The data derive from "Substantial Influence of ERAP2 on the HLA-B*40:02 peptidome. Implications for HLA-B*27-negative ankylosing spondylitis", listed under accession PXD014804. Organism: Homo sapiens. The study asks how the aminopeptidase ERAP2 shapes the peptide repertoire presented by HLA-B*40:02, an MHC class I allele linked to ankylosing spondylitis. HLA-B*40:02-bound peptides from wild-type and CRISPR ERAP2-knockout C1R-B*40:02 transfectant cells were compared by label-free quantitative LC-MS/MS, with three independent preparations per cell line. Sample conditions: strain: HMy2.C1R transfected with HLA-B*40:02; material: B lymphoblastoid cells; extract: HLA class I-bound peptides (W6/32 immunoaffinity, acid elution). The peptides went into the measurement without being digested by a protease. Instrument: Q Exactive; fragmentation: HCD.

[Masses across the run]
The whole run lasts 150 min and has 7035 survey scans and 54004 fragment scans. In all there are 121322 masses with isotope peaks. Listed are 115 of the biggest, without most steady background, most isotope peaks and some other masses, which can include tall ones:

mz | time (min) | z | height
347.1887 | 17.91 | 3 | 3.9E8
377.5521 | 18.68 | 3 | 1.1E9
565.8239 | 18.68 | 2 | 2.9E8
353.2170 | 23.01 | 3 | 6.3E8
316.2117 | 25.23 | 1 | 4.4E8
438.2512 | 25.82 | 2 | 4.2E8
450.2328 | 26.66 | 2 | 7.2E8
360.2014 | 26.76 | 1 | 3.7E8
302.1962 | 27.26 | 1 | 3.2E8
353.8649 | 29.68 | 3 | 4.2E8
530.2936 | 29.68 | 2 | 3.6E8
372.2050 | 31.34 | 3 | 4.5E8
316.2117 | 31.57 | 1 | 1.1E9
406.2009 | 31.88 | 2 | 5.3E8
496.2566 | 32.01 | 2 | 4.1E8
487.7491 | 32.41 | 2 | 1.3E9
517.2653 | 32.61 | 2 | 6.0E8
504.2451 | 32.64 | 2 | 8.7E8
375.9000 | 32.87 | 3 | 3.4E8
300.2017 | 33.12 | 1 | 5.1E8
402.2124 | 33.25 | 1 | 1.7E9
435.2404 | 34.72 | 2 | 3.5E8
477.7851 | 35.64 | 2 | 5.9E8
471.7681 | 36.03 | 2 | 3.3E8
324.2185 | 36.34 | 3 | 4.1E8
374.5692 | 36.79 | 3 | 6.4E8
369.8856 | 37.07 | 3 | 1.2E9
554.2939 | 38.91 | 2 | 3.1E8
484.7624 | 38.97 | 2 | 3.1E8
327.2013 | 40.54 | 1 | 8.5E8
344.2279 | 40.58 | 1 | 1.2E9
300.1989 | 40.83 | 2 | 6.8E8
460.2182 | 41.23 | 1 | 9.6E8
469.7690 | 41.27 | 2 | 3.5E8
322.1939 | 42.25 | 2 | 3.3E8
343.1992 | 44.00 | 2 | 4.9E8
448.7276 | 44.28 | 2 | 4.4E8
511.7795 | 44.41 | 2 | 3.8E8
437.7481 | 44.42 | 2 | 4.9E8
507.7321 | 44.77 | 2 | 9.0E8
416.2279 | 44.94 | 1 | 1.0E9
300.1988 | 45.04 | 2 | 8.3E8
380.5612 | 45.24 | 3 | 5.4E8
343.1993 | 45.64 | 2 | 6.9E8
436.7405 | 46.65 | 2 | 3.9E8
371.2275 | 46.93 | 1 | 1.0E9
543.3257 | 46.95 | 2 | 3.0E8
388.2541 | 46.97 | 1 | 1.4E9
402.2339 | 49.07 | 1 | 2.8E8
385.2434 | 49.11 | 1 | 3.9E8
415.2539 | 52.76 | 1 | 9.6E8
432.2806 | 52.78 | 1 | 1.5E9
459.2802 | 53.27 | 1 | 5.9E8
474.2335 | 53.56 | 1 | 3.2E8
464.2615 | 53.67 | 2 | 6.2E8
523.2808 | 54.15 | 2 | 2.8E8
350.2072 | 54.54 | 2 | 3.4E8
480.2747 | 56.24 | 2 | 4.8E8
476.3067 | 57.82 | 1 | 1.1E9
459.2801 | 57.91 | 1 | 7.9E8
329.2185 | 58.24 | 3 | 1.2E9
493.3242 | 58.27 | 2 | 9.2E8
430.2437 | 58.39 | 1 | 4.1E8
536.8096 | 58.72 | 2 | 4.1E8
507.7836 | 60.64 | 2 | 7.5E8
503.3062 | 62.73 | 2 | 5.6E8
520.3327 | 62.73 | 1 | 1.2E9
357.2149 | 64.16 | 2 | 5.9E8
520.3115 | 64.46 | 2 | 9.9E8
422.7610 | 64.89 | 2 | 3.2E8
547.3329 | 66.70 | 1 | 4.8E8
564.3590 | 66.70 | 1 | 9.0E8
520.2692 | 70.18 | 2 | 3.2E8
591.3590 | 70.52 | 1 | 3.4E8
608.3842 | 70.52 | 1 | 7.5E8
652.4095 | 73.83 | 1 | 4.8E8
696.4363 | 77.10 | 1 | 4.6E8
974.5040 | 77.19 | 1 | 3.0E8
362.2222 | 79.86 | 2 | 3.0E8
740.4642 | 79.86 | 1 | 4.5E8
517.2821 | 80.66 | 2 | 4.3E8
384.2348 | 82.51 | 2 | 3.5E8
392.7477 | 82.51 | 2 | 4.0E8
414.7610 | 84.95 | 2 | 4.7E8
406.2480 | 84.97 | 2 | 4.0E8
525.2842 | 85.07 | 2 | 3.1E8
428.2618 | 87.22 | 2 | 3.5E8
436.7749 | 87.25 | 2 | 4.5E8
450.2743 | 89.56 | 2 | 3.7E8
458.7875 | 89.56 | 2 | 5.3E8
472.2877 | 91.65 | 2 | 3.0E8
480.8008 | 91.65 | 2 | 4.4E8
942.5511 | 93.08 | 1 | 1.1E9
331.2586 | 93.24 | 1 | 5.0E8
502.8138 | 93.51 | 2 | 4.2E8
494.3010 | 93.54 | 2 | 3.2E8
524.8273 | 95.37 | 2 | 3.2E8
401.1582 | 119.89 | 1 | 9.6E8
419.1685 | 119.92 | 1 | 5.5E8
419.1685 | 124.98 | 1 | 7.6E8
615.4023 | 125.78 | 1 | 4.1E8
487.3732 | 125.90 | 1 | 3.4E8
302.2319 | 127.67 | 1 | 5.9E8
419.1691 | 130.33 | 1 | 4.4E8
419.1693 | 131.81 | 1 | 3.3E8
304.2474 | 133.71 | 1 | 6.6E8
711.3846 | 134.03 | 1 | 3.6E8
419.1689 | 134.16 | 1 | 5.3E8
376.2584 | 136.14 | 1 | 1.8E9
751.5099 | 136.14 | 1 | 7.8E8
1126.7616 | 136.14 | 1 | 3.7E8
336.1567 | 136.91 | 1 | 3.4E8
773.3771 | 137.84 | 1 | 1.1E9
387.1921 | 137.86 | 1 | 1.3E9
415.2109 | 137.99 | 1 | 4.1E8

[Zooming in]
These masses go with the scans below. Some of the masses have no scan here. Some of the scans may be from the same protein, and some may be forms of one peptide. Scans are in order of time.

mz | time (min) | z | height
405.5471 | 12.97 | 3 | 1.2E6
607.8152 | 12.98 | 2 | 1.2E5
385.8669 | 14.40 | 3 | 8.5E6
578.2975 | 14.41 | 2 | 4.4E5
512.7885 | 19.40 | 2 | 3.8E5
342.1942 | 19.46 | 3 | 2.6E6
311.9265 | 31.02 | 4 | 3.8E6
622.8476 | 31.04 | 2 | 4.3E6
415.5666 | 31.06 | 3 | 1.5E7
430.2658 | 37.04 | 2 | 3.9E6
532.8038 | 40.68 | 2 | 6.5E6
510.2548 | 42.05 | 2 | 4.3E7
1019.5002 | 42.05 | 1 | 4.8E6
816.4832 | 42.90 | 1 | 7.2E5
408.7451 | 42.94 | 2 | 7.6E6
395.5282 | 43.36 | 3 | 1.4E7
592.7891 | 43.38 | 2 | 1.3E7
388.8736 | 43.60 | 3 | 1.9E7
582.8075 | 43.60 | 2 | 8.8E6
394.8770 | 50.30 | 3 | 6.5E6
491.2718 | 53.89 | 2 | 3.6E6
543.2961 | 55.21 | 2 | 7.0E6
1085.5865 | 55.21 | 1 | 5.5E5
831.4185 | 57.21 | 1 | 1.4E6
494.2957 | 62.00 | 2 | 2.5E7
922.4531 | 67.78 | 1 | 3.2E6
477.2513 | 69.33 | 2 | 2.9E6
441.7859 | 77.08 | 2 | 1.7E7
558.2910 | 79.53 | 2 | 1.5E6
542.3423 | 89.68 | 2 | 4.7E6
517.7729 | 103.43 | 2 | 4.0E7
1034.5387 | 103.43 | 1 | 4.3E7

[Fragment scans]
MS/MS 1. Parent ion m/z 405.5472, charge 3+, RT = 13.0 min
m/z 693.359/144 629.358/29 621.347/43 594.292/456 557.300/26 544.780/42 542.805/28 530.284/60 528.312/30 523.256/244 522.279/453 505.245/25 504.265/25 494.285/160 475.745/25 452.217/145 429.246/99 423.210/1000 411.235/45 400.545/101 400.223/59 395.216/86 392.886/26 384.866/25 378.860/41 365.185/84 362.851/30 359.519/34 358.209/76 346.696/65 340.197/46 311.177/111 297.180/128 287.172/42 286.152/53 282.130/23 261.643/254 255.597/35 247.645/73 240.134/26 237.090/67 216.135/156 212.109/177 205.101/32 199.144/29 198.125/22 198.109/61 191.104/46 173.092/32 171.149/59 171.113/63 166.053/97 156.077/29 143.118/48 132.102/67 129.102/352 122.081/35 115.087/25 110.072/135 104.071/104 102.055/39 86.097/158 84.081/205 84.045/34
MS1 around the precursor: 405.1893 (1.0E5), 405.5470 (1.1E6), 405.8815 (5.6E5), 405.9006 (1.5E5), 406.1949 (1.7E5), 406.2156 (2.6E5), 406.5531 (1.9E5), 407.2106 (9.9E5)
Annotation: y1 +M(ox) (166.053), y2 +A (237.090), y3 +K (365.185), y4 +S (452.217), y5 +A (523.256), y6 +A (594.292), y7 +V (693.359), b2 +RE (286.152), b3 +H (423.210), b3++ (212.109), b4 +V (522.279), b4++ (261.643), b5 +V (621.347), b5++ (311.177), b6++ +A (346.696), y2-CH4SO (173.092), y7-CH4SO (629.358), b4-H2O (504.265), a3 (395.216), a4 (494.285), internal-VA-CO (143.118), internal-VA (171.113), internal-VV-CO (171.149), internal-SK-H2O (198.125), internal-VV (199.144), internal-SK (216.135), internal-ASK (287.172), internal-AASK (358.209), imm. E-H2O (84.045), imm. K-NH3 (84.081), imm. E (102.055), imm. H (110.072)
Top hit: REHVVAASKAM(ox) (99%)
Protein: Eukaryotic translation initiation factor 3 subunit C-like protein (EIF3CL, B5ME19) (or a close relative)

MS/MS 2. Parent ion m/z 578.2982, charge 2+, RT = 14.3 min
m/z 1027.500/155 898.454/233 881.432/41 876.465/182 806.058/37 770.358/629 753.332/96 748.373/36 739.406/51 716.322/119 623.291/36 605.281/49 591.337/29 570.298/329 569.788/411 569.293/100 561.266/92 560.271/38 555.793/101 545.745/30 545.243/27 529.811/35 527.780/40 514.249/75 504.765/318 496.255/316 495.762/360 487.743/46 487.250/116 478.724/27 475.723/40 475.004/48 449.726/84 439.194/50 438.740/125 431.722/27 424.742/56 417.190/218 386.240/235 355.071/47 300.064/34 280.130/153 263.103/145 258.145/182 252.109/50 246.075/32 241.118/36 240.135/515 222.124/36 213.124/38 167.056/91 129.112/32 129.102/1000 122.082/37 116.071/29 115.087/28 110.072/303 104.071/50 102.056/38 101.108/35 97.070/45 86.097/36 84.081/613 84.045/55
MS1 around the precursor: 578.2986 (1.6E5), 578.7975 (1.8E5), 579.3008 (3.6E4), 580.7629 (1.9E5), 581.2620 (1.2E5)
Annotation: y2 +NF (280.130), y3 +H (417.190), y4 +Q (545.243), y6 +PQ (770.358), y7 +K (898.454), y7++ (449.726), y8 +E (1027.500), y8++ (514.249), b2 +KE (258.145), b3 +K (386.240), b6 +PQQ (739.406), b7 +H (876.465), b7++ (438.740), b8++ +N (495.762), y2-NH3 (263.103), y6-NH3 (753.332), y7-NH3 (881.432), b2-H2O (240.135), b2-NH3 (241.118), b8-NH3++ (487.250), a1 (101.108), precursor-H2O++ (569.293), precursor-NH3++ (569.788), internal-HN (252.109), internal-PQQHN (605.281), imm. E-H2O (84.045), imm. K-NH3 (84.081), imm. E (102.056), imm. H (110.072)
Top hit: KEKPQQHNF (99%)
Protein: Transducin beta-like protein 2 (TBL2, Q9Y4P3)

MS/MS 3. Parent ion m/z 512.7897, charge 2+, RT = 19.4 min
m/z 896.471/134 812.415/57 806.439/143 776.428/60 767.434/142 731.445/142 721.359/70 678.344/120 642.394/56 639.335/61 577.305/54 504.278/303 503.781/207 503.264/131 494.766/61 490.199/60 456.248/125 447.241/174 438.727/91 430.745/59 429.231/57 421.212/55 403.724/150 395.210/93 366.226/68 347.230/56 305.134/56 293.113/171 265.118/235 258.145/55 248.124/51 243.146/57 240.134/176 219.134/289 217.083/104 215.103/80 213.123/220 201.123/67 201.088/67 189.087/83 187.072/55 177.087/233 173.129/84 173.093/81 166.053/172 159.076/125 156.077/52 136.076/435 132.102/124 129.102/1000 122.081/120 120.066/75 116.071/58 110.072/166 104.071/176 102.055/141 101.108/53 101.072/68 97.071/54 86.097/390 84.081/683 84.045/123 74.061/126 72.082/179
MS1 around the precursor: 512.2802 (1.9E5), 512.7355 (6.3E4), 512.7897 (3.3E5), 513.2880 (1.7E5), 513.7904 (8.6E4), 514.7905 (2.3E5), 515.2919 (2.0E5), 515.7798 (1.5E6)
Annotation: y1 +L (132.102), y2 +S (219.134), y3 +K (347.230), y5 +YE (639.335), y6 +K (767.434), y7 +E (896.471), b2 +KE (258.145), b5 +KYE (678.344), b6 +K (806.439), b6++ (403.724), b7++ +S (447.241), y2-H2O (201.123), b2-H2O (240.134), b6-NH3++ (395.210), b7-NH3++ (438.727), a1 (101.108), precursor-H2O++ (503.781), precursor-NH3++ (504.278), imm. E-H2O (84.045), imm. K-NH3 (84.081), imm. L/I (86.097), imm. E (102.055), imm. Y (136.076)
Top hit: KEKYEKSL (99%)
Protein: Protein kinase C and casein kinase substrate in neurons protein 2 (PACSIN2, Q9UNF0)

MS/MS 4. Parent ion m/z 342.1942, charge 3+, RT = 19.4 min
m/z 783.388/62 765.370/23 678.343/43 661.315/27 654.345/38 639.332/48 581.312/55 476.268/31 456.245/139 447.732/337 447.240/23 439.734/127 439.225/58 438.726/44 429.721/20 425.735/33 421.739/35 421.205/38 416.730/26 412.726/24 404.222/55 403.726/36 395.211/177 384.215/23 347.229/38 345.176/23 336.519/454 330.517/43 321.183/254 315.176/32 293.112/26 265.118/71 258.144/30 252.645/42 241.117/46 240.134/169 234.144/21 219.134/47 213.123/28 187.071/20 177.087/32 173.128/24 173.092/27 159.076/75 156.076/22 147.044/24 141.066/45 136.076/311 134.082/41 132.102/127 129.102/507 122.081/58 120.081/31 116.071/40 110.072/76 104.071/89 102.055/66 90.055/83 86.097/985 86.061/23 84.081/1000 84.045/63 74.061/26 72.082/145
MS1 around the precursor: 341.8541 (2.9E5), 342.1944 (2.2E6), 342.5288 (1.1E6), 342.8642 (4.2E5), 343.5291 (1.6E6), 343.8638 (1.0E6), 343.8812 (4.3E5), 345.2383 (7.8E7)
The same neutral mass as scan 3, in a different charge state and at about the same time. The peaks in common include that scan's b2, b5, b6++, b7++, y1, y2, y3 and y5.
Annotation: y1 +L (132.102), y2 +S (219.134), y3 +K (347.229), y4 +E (476.268), y5 +Y (639.332), y6++ +K (384.215), b2 +KE (258.144), b5 +KYE (678.343), b6++ +K (403.726), b7++ +S (447.240), y7-H2O++ (439.734), b2-H2O (240.134), b2-NH3 (241.117), b5-NH3 (661.315), b6-NH3++ (395.211), b7-NH3++ (438.726), precursor-NH3+++ (336.519), internal-YE-CO (265.118), internal-YE (293.112), internal-EKS (345.176), internal-EKY (421.205), imm. E-H2O (84.045), imm. K-NH3 (84.081), imm. L/I (86.097), imm. E (102.055), imm. Y (136.076)
Top hit: KEKYEKSL (99%)
Protein: Protein kinase C and casein kinase substrate in neurons protein 2 (PACSIN2, Q9UNF0)

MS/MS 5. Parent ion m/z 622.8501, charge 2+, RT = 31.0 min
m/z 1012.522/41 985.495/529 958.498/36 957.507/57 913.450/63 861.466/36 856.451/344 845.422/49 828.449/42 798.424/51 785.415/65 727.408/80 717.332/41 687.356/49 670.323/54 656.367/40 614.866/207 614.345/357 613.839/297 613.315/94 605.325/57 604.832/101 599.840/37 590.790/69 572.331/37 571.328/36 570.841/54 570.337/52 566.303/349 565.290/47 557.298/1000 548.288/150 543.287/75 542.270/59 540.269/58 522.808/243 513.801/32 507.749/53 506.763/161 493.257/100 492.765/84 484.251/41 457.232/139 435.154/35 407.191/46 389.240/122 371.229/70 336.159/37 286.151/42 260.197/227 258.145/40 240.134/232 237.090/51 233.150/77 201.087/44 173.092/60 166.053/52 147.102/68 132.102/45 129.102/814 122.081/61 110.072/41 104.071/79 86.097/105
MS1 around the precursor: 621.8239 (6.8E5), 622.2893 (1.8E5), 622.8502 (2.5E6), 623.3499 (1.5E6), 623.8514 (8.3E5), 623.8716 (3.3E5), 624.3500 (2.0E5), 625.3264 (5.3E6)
Annotation: y1 +L (132.102), y2 +K (260.197), y3 +E (389.240), y8++ (522.808), b2 +AE (201.087), b6 (727.408), b7 +E (856.451), b8 +E (985.495), b9++ +K (557.298), y3-H2O (371.229), y5-NH3 (614.345), y8-H2O++ (513.801), b8-H2O++ (484.251), b9-H2O++ (548.288), a2 (173.092), precursor-H2O++ (613.839), internal-EK-H2O (240.134), internal-EK (258.145), internal-EKRE (543.287), imm. L/I (86.097)
Top hit: AEKREIEEKL (90%)
Protein: ADP-ribose pyrophosphatase, mitochondrial (NUDT9, Q9BW91)
Looks chimeric with: REQQAGKDVTL/2 at m/z 622.84, with y2 (233.150), b2 (286.151), b4 (542.270), b6 (670.323), b7 (798.424), b8 (913.450), b9 (1012.522)

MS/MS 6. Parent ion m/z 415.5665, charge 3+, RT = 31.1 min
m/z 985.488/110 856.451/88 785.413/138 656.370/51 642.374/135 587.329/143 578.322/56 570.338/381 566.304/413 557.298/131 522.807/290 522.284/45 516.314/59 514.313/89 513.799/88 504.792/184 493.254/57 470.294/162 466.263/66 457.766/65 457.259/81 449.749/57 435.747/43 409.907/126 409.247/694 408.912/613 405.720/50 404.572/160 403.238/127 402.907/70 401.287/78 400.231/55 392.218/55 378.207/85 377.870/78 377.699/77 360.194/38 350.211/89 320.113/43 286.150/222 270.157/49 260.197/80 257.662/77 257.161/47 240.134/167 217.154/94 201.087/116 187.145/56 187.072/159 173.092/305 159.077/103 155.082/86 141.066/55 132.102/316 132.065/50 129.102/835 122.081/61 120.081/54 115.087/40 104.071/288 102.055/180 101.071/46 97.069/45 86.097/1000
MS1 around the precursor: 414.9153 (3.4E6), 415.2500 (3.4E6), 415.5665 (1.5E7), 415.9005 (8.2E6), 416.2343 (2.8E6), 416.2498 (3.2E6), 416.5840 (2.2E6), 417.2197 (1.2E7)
Annotation: y1 +L (132.102), y2 +K (260.197), y7++ (466.263), y8++ +L (522.807), y9++ +E (587.329), b2 +AE (201.087), b7 (856.451), b8 +E (985.488), b8++ (493.254), b9++ +K (557.298), y7-H2O++ (457.259), y8-H2O++ (513.799), y9-H2O++ (578.322), a2 (173.092), imm. L/I (86.097), imm. E (102.055)
Top hit: AELEREKEKL (85%); alternatively another sequence or form (15%)

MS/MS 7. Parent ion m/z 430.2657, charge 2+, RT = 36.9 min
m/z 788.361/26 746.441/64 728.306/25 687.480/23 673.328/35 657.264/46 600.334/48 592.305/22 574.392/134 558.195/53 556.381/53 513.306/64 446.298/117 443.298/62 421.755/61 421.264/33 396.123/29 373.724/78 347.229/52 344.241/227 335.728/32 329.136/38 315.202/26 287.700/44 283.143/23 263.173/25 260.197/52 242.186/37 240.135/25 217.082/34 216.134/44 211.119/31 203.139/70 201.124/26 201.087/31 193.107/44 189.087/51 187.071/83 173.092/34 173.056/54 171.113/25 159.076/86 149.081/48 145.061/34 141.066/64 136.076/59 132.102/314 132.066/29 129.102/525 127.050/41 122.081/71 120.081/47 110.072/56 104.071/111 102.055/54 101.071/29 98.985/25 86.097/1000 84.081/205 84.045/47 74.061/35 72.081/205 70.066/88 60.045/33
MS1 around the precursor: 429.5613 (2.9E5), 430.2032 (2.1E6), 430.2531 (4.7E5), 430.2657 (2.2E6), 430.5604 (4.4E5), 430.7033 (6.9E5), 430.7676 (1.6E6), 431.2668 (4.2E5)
Annotation: y1 +L (132.102), y2 +K (260.197), y3 +S (347.229), y4 +V (446.298), y5 +K (574.392), y5++ (287.700), y6 +I (687.480), y6++ (344.241), b2 +GD (173.056), b5 +IKV (513.306), b6 +S (600.334), y2-H2O (242.186), y5-H2O (556.381), y6-NH3++ (335.728), a2 (145.061), precursor-H2O++ (421.264), precursor-NH3++ (421.755), internal-SK (216.134), internal-KVS (315.202), internal-KVSK (443.298), imm. S (60.045), imm. V (72.081), imm. K-NH3 (84.081), imm. L/I (86.097)
Top hit: GDIKVSKL (99%)
Protein: Interleukin-12 receptor subunit beta-1 (IL12RB1, P42701)

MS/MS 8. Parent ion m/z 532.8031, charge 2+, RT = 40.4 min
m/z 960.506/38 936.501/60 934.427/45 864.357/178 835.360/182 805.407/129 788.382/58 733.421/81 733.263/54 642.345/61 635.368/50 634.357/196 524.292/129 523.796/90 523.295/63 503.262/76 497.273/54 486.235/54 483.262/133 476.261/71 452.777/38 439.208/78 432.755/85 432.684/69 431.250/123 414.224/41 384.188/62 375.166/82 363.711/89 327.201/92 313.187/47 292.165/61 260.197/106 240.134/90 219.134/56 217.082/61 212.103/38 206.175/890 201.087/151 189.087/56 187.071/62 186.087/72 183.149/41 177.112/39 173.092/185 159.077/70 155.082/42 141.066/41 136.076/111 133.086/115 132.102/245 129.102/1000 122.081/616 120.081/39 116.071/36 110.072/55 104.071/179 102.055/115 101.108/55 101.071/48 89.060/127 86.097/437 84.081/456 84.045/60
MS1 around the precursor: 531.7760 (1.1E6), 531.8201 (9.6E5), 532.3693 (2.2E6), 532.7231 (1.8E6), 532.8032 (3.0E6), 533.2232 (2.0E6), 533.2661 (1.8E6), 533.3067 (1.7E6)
Annotation: y1 +I (132.102), y2 +K (260.197), y8 (936.501), b6 (642.345), b7 +Y (805.407), b7-NH3 (788.382), a1 (101.108), precursor-H2O++ (523.796), precursor-NH3++ (524.292), imm. K-NH3 (84.081), imm. L/I (86.097), imm. Y (136.076)
Top hit: KDITPSYKI (50%); alternatively KEVFDVSKL (15%); alternatively another sequence or form (35%)
Different peptides fit this precursor.
Protein: Nucleolar complex protein 3 homolog (NOC3L, Q8WTT2), if the peptide is right

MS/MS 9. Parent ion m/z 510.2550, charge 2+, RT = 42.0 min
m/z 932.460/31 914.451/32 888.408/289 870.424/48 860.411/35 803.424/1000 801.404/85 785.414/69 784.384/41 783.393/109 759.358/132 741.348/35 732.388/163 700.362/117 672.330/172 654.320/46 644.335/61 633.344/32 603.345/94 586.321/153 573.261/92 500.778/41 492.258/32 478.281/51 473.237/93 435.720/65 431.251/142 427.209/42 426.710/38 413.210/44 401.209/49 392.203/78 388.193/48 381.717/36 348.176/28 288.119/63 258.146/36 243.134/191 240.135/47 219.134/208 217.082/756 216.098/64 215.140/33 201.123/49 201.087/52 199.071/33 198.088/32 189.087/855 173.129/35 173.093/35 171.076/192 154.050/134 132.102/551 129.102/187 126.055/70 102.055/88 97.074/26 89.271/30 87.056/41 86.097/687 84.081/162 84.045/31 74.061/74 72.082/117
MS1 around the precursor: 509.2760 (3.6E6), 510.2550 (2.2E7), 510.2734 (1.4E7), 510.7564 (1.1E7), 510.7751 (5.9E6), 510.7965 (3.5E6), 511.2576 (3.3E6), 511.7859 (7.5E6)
Annotation: y1 +L (132.102), y3 +SE (348.176), y5 +RV (603.345), y6 +E (732.388), y7 +A (803.424), y8 +E (932.460), b2 +SE (217.082), b3 +A (288.119), b5 +ER (573.261), b6 +V (672.330), b7 +S (759.358), b8 +E (888.408), y2-H2O (243.134), y5-NH3 (586.321), y7-H2O (785.414), y8-H2O (914.451), b2-H2O (199.071), b6-H2O (654.320), b7-H2O (741.348), a2 (189.087), a6 (644.335), a8 (860.411), internal-EA-CO (173.093), internal-EA (201.087), imm. V (72.082), imm. E-H2O (84.045), imm. L/I (86.097), imm. E (102.055)
Top hit: SEAERVSEL (99%)
Protein: Protein kinase C and casein kinase substrate in neurons protein 2 (PACSIN2, Q9UNF0)

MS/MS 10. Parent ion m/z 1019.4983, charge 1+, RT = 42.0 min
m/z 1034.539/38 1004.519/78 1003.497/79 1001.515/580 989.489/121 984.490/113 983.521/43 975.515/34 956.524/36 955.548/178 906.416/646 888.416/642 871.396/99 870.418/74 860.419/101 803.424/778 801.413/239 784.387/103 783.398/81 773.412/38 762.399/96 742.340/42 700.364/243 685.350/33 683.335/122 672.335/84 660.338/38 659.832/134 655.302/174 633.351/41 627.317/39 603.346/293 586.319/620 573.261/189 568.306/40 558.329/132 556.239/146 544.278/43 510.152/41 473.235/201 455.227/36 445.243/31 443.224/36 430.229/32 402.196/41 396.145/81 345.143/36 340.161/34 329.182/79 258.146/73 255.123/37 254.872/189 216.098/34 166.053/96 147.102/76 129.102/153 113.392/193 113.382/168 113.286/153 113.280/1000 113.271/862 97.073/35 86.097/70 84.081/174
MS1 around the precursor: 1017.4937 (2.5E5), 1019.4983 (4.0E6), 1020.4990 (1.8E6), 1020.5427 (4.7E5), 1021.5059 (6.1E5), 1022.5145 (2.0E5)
Same neutral mass as scan 9, at another charge and at about the same time. Shared peaks include scan 9's b5, b6, b8, y5 and y7.
Annotation: y5 (603.346), y7 +AE (803.424), b5 (573.261), b6 +V (672.335), b8 +SE (888.416), y5-NH3 (586.319), b5-NH3 (556.239), b6-NH3 (655.302), b7-NH3 (742.340), imm. L/I (86.097)
Top hit: SEAERVSEL (99%)
Protein: Protein kinase C and casein kinase substrate in neurons protein 2 (PACSIN2, Q9UNF0)
Looks chimeric with: KESGAINTSL/1 at m/z 1019.54, with b2 (258.146), b4 (402.196), b5 (473.235), b7 (700.364), y8 (762.399), b8 (801.413)

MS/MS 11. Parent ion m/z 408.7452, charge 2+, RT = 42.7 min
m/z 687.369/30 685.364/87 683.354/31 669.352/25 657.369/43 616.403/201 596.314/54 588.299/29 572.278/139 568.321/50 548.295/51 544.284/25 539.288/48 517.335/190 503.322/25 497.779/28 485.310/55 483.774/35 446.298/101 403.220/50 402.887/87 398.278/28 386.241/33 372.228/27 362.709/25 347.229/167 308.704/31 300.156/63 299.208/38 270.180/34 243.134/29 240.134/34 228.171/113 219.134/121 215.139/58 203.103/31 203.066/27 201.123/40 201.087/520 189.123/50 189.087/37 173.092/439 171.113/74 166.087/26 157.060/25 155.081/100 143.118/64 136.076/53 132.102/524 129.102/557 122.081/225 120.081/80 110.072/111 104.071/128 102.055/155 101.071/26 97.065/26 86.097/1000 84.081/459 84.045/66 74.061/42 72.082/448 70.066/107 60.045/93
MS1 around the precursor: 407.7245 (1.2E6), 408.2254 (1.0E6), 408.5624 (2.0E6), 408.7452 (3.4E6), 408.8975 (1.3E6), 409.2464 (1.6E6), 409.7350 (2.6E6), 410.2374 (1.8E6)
Annotation: y1 +L (132.102), y2 +S (219.134), y3 +K (347.229), y4 +V (446.298), y5 +A (517.335), y6 +V (616.403), y6++ (308.704), b2 +AE (201.087), b3 +V (300.156), y2-H2O (201.123), y4-NH3++ (215.139), a2 (173.092), internal-VA-CO (143.118), internal-VA (171.113), internal-VK (228.171), internal-VAV (270.180), internal-AVK (299.208), internal-AVKS (386.241), internal-VAVK (398.278), imm. S (60.045), imm. V (72.082), imm. E-H2O (84.045), imm. K-NH3 (84.081), imm. L/I (86.097), imm. E (102.055)
Top hit: AEVAVKSL (99%)
Protein: Nucleolar complex protein 3 homolog (NOC3L, Q8WTT2)

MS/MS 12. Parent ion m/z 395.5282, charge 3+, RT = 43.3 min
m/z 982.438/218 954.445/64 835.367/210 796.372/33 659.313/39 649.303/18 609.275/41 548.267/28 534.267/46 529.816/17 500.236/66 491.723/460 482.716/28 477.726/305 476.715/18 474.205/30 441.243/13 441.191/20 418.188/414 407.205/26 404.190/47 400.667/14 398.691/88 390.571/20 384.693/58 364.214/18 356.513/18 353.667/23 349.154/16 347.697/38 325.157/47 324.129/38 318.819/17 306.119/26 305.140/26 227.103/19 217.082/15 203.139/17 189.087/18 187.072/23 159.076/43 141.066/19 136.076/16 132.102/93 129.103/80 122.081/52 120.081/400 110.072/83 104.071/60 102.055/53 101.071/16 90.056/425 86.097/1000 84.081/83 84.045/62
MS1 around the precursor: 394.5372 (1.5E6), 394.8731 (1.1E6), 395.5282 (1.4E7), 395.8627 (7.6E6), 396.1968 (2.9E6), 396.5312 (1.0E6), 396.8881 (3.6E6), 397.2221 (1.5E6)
Annotation: y1 +A (90.056), y2 +I (203.139), b2 +GE (187.072), b3 +H (324.129), b5 +ER (609.275), b5++ (305.140), b6++ +P (353.667), b7 +E (835.367), b7++ (418.188), b8 +F (982.438), b8++ (491.723), b9++ +I (548.267), b3-H2O (306.119), b8-H2O++ (482.716), a2 (159.076), a8 (954.445), internal-PE (227.103), imm. E-H2O (84.045), imm. L/I (86.097), imm. E (102.055), imm. H (110.072), imm. F (120.081)
Top hit: GEHERPEFIA (99%)
Protein: Cytochrome c oxidase subunit 6A1, mitochondrial (COX6A1, P12074)

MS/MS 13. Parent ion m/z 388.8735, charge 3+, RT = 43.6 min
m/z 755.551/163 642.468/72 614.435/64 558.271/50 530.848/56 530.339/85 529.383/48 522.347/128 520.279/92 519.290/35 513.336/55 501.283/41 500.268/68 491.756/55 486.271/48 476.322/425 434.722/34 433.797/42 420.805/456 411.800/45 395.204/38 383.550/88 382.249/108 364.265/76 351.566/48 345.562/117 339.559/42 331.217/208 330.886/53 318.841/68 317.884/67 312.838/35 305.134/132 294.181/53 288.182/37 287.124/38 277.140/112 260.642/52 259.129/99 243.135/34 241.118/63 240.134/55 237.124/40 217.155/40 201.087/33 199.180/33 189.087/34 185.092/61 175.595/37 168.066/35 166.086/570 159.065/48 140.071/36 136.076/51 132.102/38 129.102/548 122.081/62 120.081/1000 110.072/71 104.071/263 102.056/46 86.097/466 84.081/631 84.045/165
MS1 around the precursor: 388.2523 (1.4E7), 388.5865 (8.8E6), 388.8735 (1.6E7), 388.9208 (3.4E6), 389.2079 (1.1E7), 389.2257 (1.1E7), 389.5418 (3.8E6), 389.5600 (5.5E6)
Annotation: y1 +F (166.086), y2 +A (237.124), b3 +KEH (395.204), b4 +Y (558.271), b8++ (500.268), b2-H2O (240.134), b2-NH3 (241.118), b8-NH3++ (491.756), imm. E-H2O (84.045), imm. K-NH3 (84.081), imm. L/I (86.097), imm. E (102.056), imm. H (110.072), imm. F (120.081), imm. Y (136.076)
Top hit: KEHYKIEAF (99%)
Protein: DNA polymerase alpha subunit B (POLA2, Q14181)

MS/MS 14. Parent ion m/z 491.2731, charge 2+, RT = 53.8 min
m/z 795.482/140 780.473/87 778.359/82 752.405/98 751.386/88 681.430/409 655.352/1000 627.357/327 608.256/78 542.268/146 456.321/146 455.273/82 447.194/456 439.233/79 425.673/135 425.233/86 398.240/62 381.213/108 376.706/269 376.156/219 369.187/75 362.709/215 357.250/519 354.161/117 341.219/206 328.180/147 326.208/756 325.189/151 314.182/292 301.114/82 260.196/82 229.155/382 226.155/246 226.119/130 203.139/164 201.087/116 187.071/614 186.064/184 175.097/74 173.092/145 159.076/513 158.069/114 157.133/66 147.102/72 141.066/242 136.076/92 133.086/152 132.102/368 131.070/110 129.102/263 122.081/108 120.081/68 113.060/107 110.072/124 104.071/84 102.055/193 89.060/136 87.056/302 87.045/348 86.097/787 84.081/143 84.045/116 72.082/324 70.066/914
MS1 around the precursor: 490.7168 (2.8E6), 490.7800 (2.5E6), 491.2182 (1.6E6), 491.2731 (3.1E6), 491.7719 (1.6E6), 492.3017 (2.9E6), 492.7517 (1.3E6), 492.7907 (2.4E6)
Annotation: y1 +L (132.102), y2 +K (260.196), y3 +P (357.250), y4 +V (456.321), y6 +PQ (681.430), y6++ (341.219), y7++ +N (398.240), b2 +GE (187.071), b3 +N (301.114), a2 (159.076), internal-PQV (325.189), internal-NPQV (439.233), imm. P (70.066), imm. V (72.082), imm. E-H2O (84.045), imm. K-NH3 (84.081), imm. L/I (86.097), imm. N (87.056), imm. E (102.055)
Top hit: GENPQVPKL (99%)
Protein: Ephrin-A3 (EFNA3, P52797)

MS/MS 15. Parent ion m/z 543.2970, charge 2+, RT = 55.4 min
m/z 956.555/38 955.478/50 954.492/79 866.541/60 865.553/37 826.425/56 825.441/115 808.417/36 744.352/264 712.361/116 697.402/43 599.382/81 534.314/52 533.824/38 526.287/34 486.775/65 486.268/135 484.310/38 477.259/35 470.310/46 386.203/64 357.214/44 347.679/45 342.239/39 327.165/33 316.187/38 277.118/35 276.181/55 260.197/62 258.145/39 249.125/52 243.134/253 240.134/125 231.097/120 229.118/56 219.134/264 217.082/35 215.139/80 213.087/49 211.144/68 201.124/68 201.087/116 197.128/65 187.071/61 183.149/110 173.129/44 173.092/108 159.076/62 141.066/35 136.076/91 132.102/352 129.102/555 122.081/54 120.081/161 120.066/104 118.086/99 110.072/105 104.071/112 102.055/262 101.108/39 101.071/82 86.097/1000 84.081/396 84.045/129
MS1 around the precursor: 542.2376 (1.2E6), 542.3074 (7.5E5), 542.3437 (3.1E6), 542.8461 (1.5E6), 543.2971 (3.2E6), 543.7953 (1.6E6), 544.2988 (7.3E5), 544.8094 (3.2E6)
Annotation: y1 +L (132.102), b2 +KE (258.145), b3 +Q (386.203), b6 +PTQ (712.361), b7 +L (825.441), b8 +E (954.492), y2-H2O (243.134), b2-H2O (240.134), b6-H2O++ (347.679), b7-NH3 (808.417), a1 (101.108), internal-QPT (327.165), imm. E-H2O (84.045), imm. K-NH3 (84.081), imm. L/I (86.097), imm. Q (101.071), imm. E (102.055)
Top hit: KEQPTQLEL (98%)
Protein: Interleukin-12 receptor subunit beta-1 (IL12RB1, P42701)

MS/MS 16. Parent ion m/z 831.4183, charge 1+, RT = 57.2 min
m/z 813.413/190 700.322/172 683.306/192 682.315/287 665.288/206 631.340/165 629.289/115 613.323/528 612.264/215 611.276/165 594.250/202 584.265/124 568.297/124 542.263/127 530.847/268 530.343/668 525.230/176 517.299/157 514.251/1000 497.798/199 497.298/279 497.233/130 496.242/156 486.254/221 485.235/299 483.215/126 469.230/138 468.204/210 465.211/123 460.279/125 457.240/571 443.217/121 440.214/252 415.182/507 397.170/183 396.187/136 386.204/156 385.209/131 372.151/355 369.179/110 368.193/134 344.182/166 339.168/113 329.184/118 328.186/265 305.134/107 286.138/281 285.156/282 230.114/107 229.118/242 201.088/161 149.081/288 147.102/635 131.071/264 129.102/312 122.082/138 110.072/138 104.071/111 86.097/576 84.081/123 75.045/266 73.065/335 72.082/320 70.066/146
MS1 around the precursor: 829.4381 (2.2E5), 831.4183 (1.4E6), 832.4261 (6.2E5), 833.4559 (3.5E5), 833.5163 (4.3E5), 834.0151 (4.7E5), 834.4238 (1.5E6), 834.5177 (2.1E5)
Annotation: y5 (460.279), y6 +G (517.299), y7 +N (631.340), b2 +AE (201.088), b4 +NG (372.151), b5 +L (485.235), b6 +G (542.263), b7 +S (629.289), b8 +A (700.322), y4-H2O (329.184), y7-H2O (613.323), b5-NH3 (468.204), b6-NH3 (525.230), b7-H2O (611.276), b7-NH3 (612.264), b8-H2O (682.315), b8-NH3 (683.306), a5 (457.240), precursor-H2O (813.413), internal-NGL (285.156), imm. L/I (86.097)
Top hit: AENGLGSAL (99%)
Protein: Chromodomain Y-like protein 2 (CDYL2, Q8N8U2)

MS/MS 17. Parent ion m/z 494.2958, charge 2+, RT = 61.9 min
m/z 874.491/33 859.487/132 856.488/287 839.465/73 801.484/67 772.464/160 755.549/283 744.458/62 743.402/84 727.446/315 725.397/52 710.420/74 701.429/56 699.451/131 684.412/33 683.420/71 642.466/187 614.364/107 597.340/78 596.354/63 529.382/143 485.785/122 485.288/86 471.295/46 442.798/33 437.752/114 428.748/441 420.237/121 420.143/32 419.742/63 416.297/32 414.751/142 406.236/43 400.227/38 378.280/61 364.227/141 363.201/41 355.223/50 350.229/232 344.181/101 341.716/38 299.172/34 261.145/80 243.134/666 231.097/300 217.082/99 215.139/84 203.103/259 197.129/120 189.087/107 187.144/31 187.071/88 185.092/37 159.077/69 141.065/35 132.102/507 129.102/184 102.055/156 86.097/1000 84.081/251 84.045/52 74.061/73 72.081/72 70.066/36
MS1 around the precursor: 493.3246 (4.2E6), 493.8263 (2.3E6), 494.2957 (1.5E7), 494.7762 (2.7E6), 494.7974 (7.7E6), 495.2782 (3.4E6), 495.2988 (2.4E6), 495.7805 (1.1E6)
Annotation: y1 +L (132.102), y2 +E (261.145), y6 (744.458), y7 +D (859.487), b3 +KDR (400.227), b5 +LT (614.364), b6 +I (727.446), b6++ (364.227), b7 +E (856.488), b7++ (428.748), y2-H2O (243.134), b5-H2O (596.354), b5-NH3 (597.340), b5-NH3++ (299.172), b6-NH3 (710.420), b6-H2O++ (355.223), b7-NH3 (839.465), b7-H2O++ (419.742), b7-NH3++ (420.237), a6 (699.451), precursor-H2O++ (485.288), precursor-NH3++ (485.785), internal-LT-CO (187.144), internal-LT-H2O (197.129), internal-LT (215.139), imm. T (74.061), imm. E-H2O (84.045), imm. K-NH3 (84.081), imm. L/I (86.097), imm. E (102.055)
Top hit: KDRLTIEL (99%)
Protein: Transcription initiation factor TFIID subunit 7 (TAF7, Q15545)
Looks chimeric with: TELLIRKL/2 at m/z 493.32, with b2 (231.097), b3 (344.181), y3 (416.297), y4 (529.382), y5 (642.466), y6 (755.549)

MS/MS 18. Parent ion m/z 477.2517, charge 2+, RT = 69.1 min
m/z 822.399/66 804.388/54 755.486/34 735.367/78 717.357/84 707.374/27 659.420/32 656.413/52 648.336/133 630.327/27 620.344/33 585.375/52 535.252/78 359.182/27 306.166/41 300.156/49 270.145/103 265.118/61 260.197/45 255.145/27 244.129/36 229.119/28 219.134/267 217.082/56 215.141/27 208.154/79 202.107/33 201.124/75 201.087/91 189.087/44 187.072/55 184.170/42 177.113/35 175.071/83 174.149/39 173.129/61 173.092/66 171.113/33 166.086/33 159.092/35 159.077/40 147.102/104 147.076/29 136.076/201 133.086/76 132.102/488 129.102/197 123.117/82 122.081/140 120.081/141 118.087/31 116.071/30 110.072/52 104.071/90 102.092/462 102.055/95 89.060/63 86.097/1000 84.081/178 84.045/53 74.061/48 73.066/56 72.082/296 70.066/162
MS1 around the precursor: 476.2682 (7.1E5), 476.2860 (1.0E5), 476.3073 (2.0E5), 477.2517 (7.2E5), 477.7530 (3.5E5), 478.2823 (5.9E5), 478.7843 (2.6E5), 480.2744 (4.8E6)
Annotation: y1 +L (132.102), y2 +S (219.134), y3 +S (306.166), b2 +KD (244.129), b5 +FSG (535.252), b6 +L (648.336), b7 +S (735.367), b8 +S (822.399), y2-H2O (201.124), b6-H2O (630.327), b7-H2O (717.357), b7-H2O++ (359.182), b8-H2O (804.388), a6 (620.344), a7 (707.374), internal-SS-CO (147.076), internal-GL (171.113), internal-SS (175.071), imm. K-NH3 (84.081), imm. L/I (86.097), imm. F (120.081)
Top hit: KDFSGLSSL (99%)
Protein: Cell division cycle-associated protein 2 (CDCA2, Q69YH5)

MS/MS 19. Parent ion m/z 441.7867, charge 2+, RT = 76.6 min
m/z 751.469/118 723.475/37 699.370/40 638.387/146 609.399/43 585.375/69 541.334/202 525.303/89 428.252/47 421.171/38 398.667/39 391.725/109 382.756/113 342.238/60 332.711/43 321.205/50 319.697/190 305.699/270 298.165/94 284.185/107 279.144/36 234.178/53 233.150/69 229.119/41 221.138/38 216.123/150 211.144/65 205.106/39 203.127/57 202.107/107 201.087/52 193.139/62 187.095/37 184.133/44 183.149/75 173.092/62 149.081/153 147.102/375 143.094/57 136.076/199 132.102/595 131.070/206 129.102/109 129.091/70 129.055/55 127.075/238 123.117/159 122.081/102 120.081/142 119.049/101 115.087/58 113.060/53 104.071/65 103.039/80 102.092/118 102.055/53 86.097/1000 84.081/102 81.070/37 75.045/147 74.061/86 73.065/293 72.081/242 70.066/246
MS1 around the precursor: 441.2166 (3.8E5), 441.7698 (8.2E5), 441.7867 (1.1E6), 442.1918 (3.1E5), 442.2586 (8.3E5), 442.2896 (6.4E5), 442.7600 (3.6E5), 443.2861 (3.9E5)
Annotation: y1 +L (132.102), y3 +PI (342.238), b2 +AE (201.087), b4 +KV (428.252), b5 +L (541.334), b6 +P (638.387), b6++ (319.697), b7 +I (751.469), a2 (173.092), a7 (723.475), imm. P (70.066), imm. V (72.081), imm. K-NH3 (84.081), imm. L/I (86.097), imm. E (102.055)
Top hit: AEKVLPIL (95%)
Protein: Arf-GAP with Rho-GAP domain, ANK repeat and PH domain-containing protein 1 (ARAP1, Q96P48)

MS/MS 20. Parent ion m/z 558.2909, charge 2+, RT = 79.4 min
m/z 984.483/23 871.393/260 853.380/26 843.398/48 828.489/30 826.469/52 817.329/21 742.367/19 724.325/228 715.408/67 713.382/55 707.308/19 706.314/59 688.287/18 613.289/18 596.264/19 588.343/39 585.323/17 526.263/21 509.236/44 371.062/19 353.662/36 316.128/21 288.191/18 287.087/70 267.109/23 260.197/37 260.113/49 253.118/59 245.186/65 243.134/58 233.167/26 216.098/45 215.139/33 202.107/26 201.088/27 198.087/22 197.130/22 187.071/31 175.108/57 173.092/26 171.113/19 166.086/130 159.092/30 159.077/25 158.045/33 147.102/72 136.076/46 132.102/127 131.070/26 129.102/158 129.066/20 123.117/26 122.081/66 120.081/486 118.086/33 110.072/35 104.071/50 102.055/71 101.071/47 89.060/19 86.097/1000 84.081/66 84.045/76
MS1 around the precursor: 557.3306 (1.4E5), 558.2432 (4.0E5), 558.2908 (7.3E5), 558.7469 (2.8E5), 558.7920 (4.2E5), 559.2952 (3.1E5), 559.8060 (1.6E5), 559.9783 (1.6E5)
Annotation: y1 +L (132.102), y2 +I (245.186), b2 +HE (267.109), b4 +LE (509.236), b5 +S (596.264), b6 +Q (724.325), b7 +F (871.393), b8 +I (984.483), b6-H2O (706.314), b6-H2O++ (353.662), b7-H2O (853.380), a7 (843.398), internal-SQ-H2O (198.087), internal-EL-CO (215.139), internal-SQ (216.098), internal-EL (243.134), imm. E-H2O (84.045), imm. L/I (86.097), imm. Q (101.071), imm. E (102.055), imm. H (110.072), imm. F (120.081)
Top hit: HELESQFIL (99%)
Protein: Transcription initiation factor TFIID subunit 7 (TAF7, Q15545)
Looks chimeric with: KELDVQIIGV/2 at m/z 557.33, with y1 (118.086), y2 (175.108), y3 (288.191), b5 (585.323), b6 (713.382), b7 (826.469)

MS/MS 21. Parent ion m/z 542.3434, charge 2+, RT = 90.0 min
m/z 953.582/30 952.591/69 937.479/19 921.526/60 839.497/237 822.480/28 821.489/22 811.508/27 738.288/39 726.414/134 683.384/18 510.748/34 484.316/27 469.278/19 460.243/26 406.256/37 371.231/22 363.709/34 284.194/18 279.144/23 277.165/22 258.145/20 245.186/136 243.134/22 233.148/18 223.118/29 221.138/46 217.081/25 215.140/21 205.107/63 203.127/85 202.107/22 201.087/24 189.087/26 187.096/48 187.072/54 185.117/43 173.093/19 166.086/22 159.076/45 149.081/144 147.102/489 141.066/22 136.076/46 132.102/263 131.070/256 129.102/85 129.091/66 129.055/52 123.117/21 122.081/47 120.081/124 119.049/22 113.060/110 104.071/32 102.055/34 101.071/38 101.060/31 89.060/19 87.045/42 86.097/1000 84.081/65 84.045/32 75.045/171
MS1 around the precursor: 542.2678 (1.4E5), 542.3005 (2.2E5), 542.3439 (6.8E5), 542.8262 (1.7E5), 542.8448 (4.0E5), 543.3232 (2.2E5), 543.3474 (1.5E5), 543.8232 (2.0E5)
Annotation: y1 +L (132.102), y2 +L (245.186), b2 +KE (258.145), b3 +L (371.231), b4 +L (484.316), b7 +GQG (726.414), b7++ (363.709), b8 +L (839.497), b9 +L (952.591), b8-H2O (821.489), b8-NH3 (822.480), a8 (811.508), internal-EL-CO (215.140), internal-EL (243.134), internal-LLG (284.194), imm. E-H2O (84.045), imm. K-NH3 (84.081), imm. L/I (86.097), imm. Q (101.071), imm. E (102.055)
Top hit: KELLGQGLLL (90%)
Protein: Eukaryotic translation initiation factor 3 subunit C-like protein (EIF3CL, B5ME19) (or a close relative)

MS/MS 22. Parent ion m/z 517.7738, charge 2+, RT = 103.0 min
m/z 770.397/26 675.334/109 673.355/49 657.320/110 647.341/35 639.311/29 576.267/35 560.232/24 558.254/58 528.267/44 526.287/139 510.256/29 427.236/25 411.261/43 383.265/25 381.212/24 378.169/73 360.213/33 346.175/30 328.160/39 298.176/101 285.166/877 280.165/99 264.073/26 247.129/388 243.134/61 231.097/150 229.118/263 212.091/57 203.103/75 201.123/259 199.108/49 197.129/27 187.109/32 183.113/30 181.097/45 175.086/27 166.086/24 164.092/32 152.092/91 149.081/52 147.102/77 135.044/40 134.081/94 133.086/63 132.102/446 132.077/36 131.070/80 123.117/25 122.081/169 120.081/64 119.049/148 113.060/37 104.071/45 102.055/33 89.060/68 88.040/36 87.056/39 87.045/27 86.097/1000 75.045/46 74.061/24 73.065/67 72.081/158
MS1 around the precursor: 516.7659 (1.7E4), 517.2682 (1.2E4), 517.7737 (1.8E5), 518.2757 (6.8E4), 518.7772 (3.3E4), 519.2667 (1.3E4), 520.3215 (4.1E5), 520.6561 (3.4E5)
Annotation: y1 +I (132.102), y2 +D (247.129), y3 +L (360.213), b2 +TE (231.097), b3 +F (378.169), b5 +PT (576.267), b6 +V (675.334), y2-H2O (229.118), b5-H2O (558.254), b6-H2O (657.320), a1 (74.061), a2 (203.103), a6 (647.341), internal-PT-H2O (181.097), internal-TV-H2O (183.113), internal-PT (199.108), internal-TV (201.123), internal-PTV-H2O (280.165), internal-PTV (298.176), internal-FPT (346.175), internal-PTVL (411.261), internal-PTVLD (526.287), imm. V (72.081), imm. L/I (86.097), imm. D (88.040), imm. E (102.055), imm. F (120.081)
Top hit: TEFPTVLDI (99%)
Protein: Histone acetyltransferase type B catalytic subunit (HAT1, O14929)

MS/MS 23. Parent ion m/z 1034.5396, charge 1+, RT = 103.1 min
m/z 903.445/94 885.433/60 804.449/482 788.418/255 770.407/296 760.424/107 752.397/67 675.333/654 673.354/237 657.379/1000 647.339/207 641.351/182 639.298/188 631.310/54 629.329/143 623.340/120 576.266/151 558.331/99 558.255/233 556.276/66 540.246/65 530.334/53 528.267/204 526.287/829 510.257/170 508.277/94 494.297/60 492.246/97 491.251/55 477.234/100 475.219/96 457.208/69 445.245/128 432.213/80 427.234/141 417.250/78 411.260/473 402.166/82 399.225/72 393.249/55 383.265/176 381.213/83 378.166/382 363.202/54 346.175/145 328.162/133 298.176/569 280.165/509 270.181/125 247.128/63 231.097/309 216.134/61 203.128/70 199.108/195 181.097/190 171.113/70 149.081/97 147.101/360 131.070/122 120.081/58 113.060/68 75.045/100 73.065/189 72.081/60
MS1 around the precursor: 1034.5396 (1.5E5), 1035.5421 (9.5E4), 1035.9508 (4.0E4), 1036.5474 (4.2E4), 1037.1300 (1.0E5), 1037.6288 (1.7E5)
The same neutral mass as scan 22, at another charge and at about the same time. Recurring here: that scan's b2, b3, b5, b6 and y2.
Annotation: y2 +DI (247.128), y6 (657.379), y7 +F (804.449), b2 +TE (231.097), b3 +F (378.166), b4 +P (475.219), b5 +T (576.266), b6 +V (675.333), b7 +L (788.418), b8 +D (903.445), b4-H2O (457.208), b5-H2O (558.255), b7-H2O (770.407), b8-H2O (885.433), a6 (647.339), a7 (760.424), internal-PTV-H2O (280.165), internal-PTV (298.176), internal-FPT (346.175), internal-PTVL (411.260), internal-FPTV (445.245), internal-PTVLD (526.287), imm. V (72.081), imm. F (120.081)
Top hit: TEFPTVLDI (99%)
Protein: Histone acetyltransferase type B catalytic subunit (HAT1, O14929)

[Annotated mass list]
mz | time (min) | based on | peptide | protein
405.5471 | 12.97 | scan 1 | REHVVAASKAM(ox) | EIF3CL (or a close relative)
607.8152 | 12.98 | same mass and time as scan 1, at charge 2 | REHVVAASKAM(ox) | EIF3CL (or a close relative)
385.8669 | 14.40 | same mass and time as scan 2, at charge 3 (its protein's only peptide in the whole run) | KEKPQQHNF | TBL2 (rests on one peptide)
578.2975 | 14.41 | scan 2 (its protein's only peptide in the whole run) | KEKPQQHNF | TBL2 (rests on one peptide)
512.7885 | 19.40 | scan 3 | KEKYEKSL | PACSIN2
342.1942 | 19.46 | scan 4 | KEKYEKSL | PACSIN2
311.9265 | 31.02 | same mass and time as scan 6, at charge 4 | AELEREKEKL | -
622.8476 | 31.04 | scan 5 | AEKREIEEKL | NUDT9
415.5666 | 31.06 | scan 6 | AELEREKEKL | -
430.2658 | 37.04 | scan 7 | GDIKVSKL | IL12RB1
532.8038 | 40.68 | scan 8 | KDITPSYKI (only a guess) | NOC3L, if the peptide is right
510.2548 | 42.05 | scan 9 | SEAERVSEL | PACSIN2
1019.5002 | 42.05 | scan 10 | SEAERVSEL | PACSIN2
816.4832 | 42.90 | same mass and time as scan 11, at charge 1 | AEVAVKSL | NOC3L
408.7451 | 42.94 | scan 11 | AEVAVKSL | NOC3L
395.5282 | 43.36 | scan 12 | GEHERPEFIA | COX6A1
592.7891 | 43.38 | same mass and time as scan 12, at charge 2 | GEHERPEFIA | COX6A1
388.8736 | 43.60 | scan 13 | KEHYKIEAF | POLA2
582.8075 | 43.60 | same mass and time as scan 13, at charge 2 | KEHYKIEAF | POLA2
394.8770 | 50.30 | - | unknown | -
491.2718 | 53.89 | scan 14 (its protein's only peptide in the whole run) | GENPQVPKL | EFNA3 (rests on one peptide)
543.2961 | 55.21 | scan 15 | KEQPTQLEL | IL12RB1
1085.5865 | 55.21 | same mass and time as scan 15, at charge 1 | KEQPTQLEL | IL12RB1
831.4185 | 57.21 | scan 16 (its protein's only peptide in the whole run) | AENGLGSAL | CDYL2 (rests on one peptide)
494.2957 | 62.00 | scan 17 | KDRLTIEL | TAF7
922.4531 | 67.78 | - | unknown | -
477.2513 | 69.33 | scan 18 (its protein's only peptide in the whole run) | KDFSGLSSL | CDCA2 (rests on one peptide)
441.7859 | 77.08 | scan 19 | AEKVLPIL | ARAP1
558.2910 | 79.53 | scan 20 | HELESQFIL | TAF7
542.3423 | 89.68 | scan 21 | KELLGQGLLL | EIF3CL (or a close relative)
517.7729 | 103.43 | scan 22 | TEFPTVLDI | HAT1
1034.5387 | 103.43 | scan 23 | TEFPTVLDI | HAT1

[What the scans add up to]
- Scans 1 and 21: 2 peptides of Eukaryotic translation initiation factor 3 subunit C-like protein (EIF3CL, B5ME19). These scans cover residues 644-653 and 735-745 of its 914 residues. Each could also come from a close relative.
- Scans 3, 4, 9 and 10: 2 peptides of Protein kinase C and casein kinase substrate in neurons protein 2 (PACSIN2, Q9UNF0). These scans cover residues 88-96 and 205-212 of its 486 residues.
- Scans 7 and 15: 2 peptides of Interleukin-12 receptor subunit beta-1 (IL12RB1, P42701). These scans cover residues 144-151 and 259-267 of its 662 residues.
- Scans 17 and 20: 2 peptides of Transcription initiation factor TFIID subunit 7 (TAF7, Q15545). These scans cover residues 10-18 and 40-47 of its 349 residues.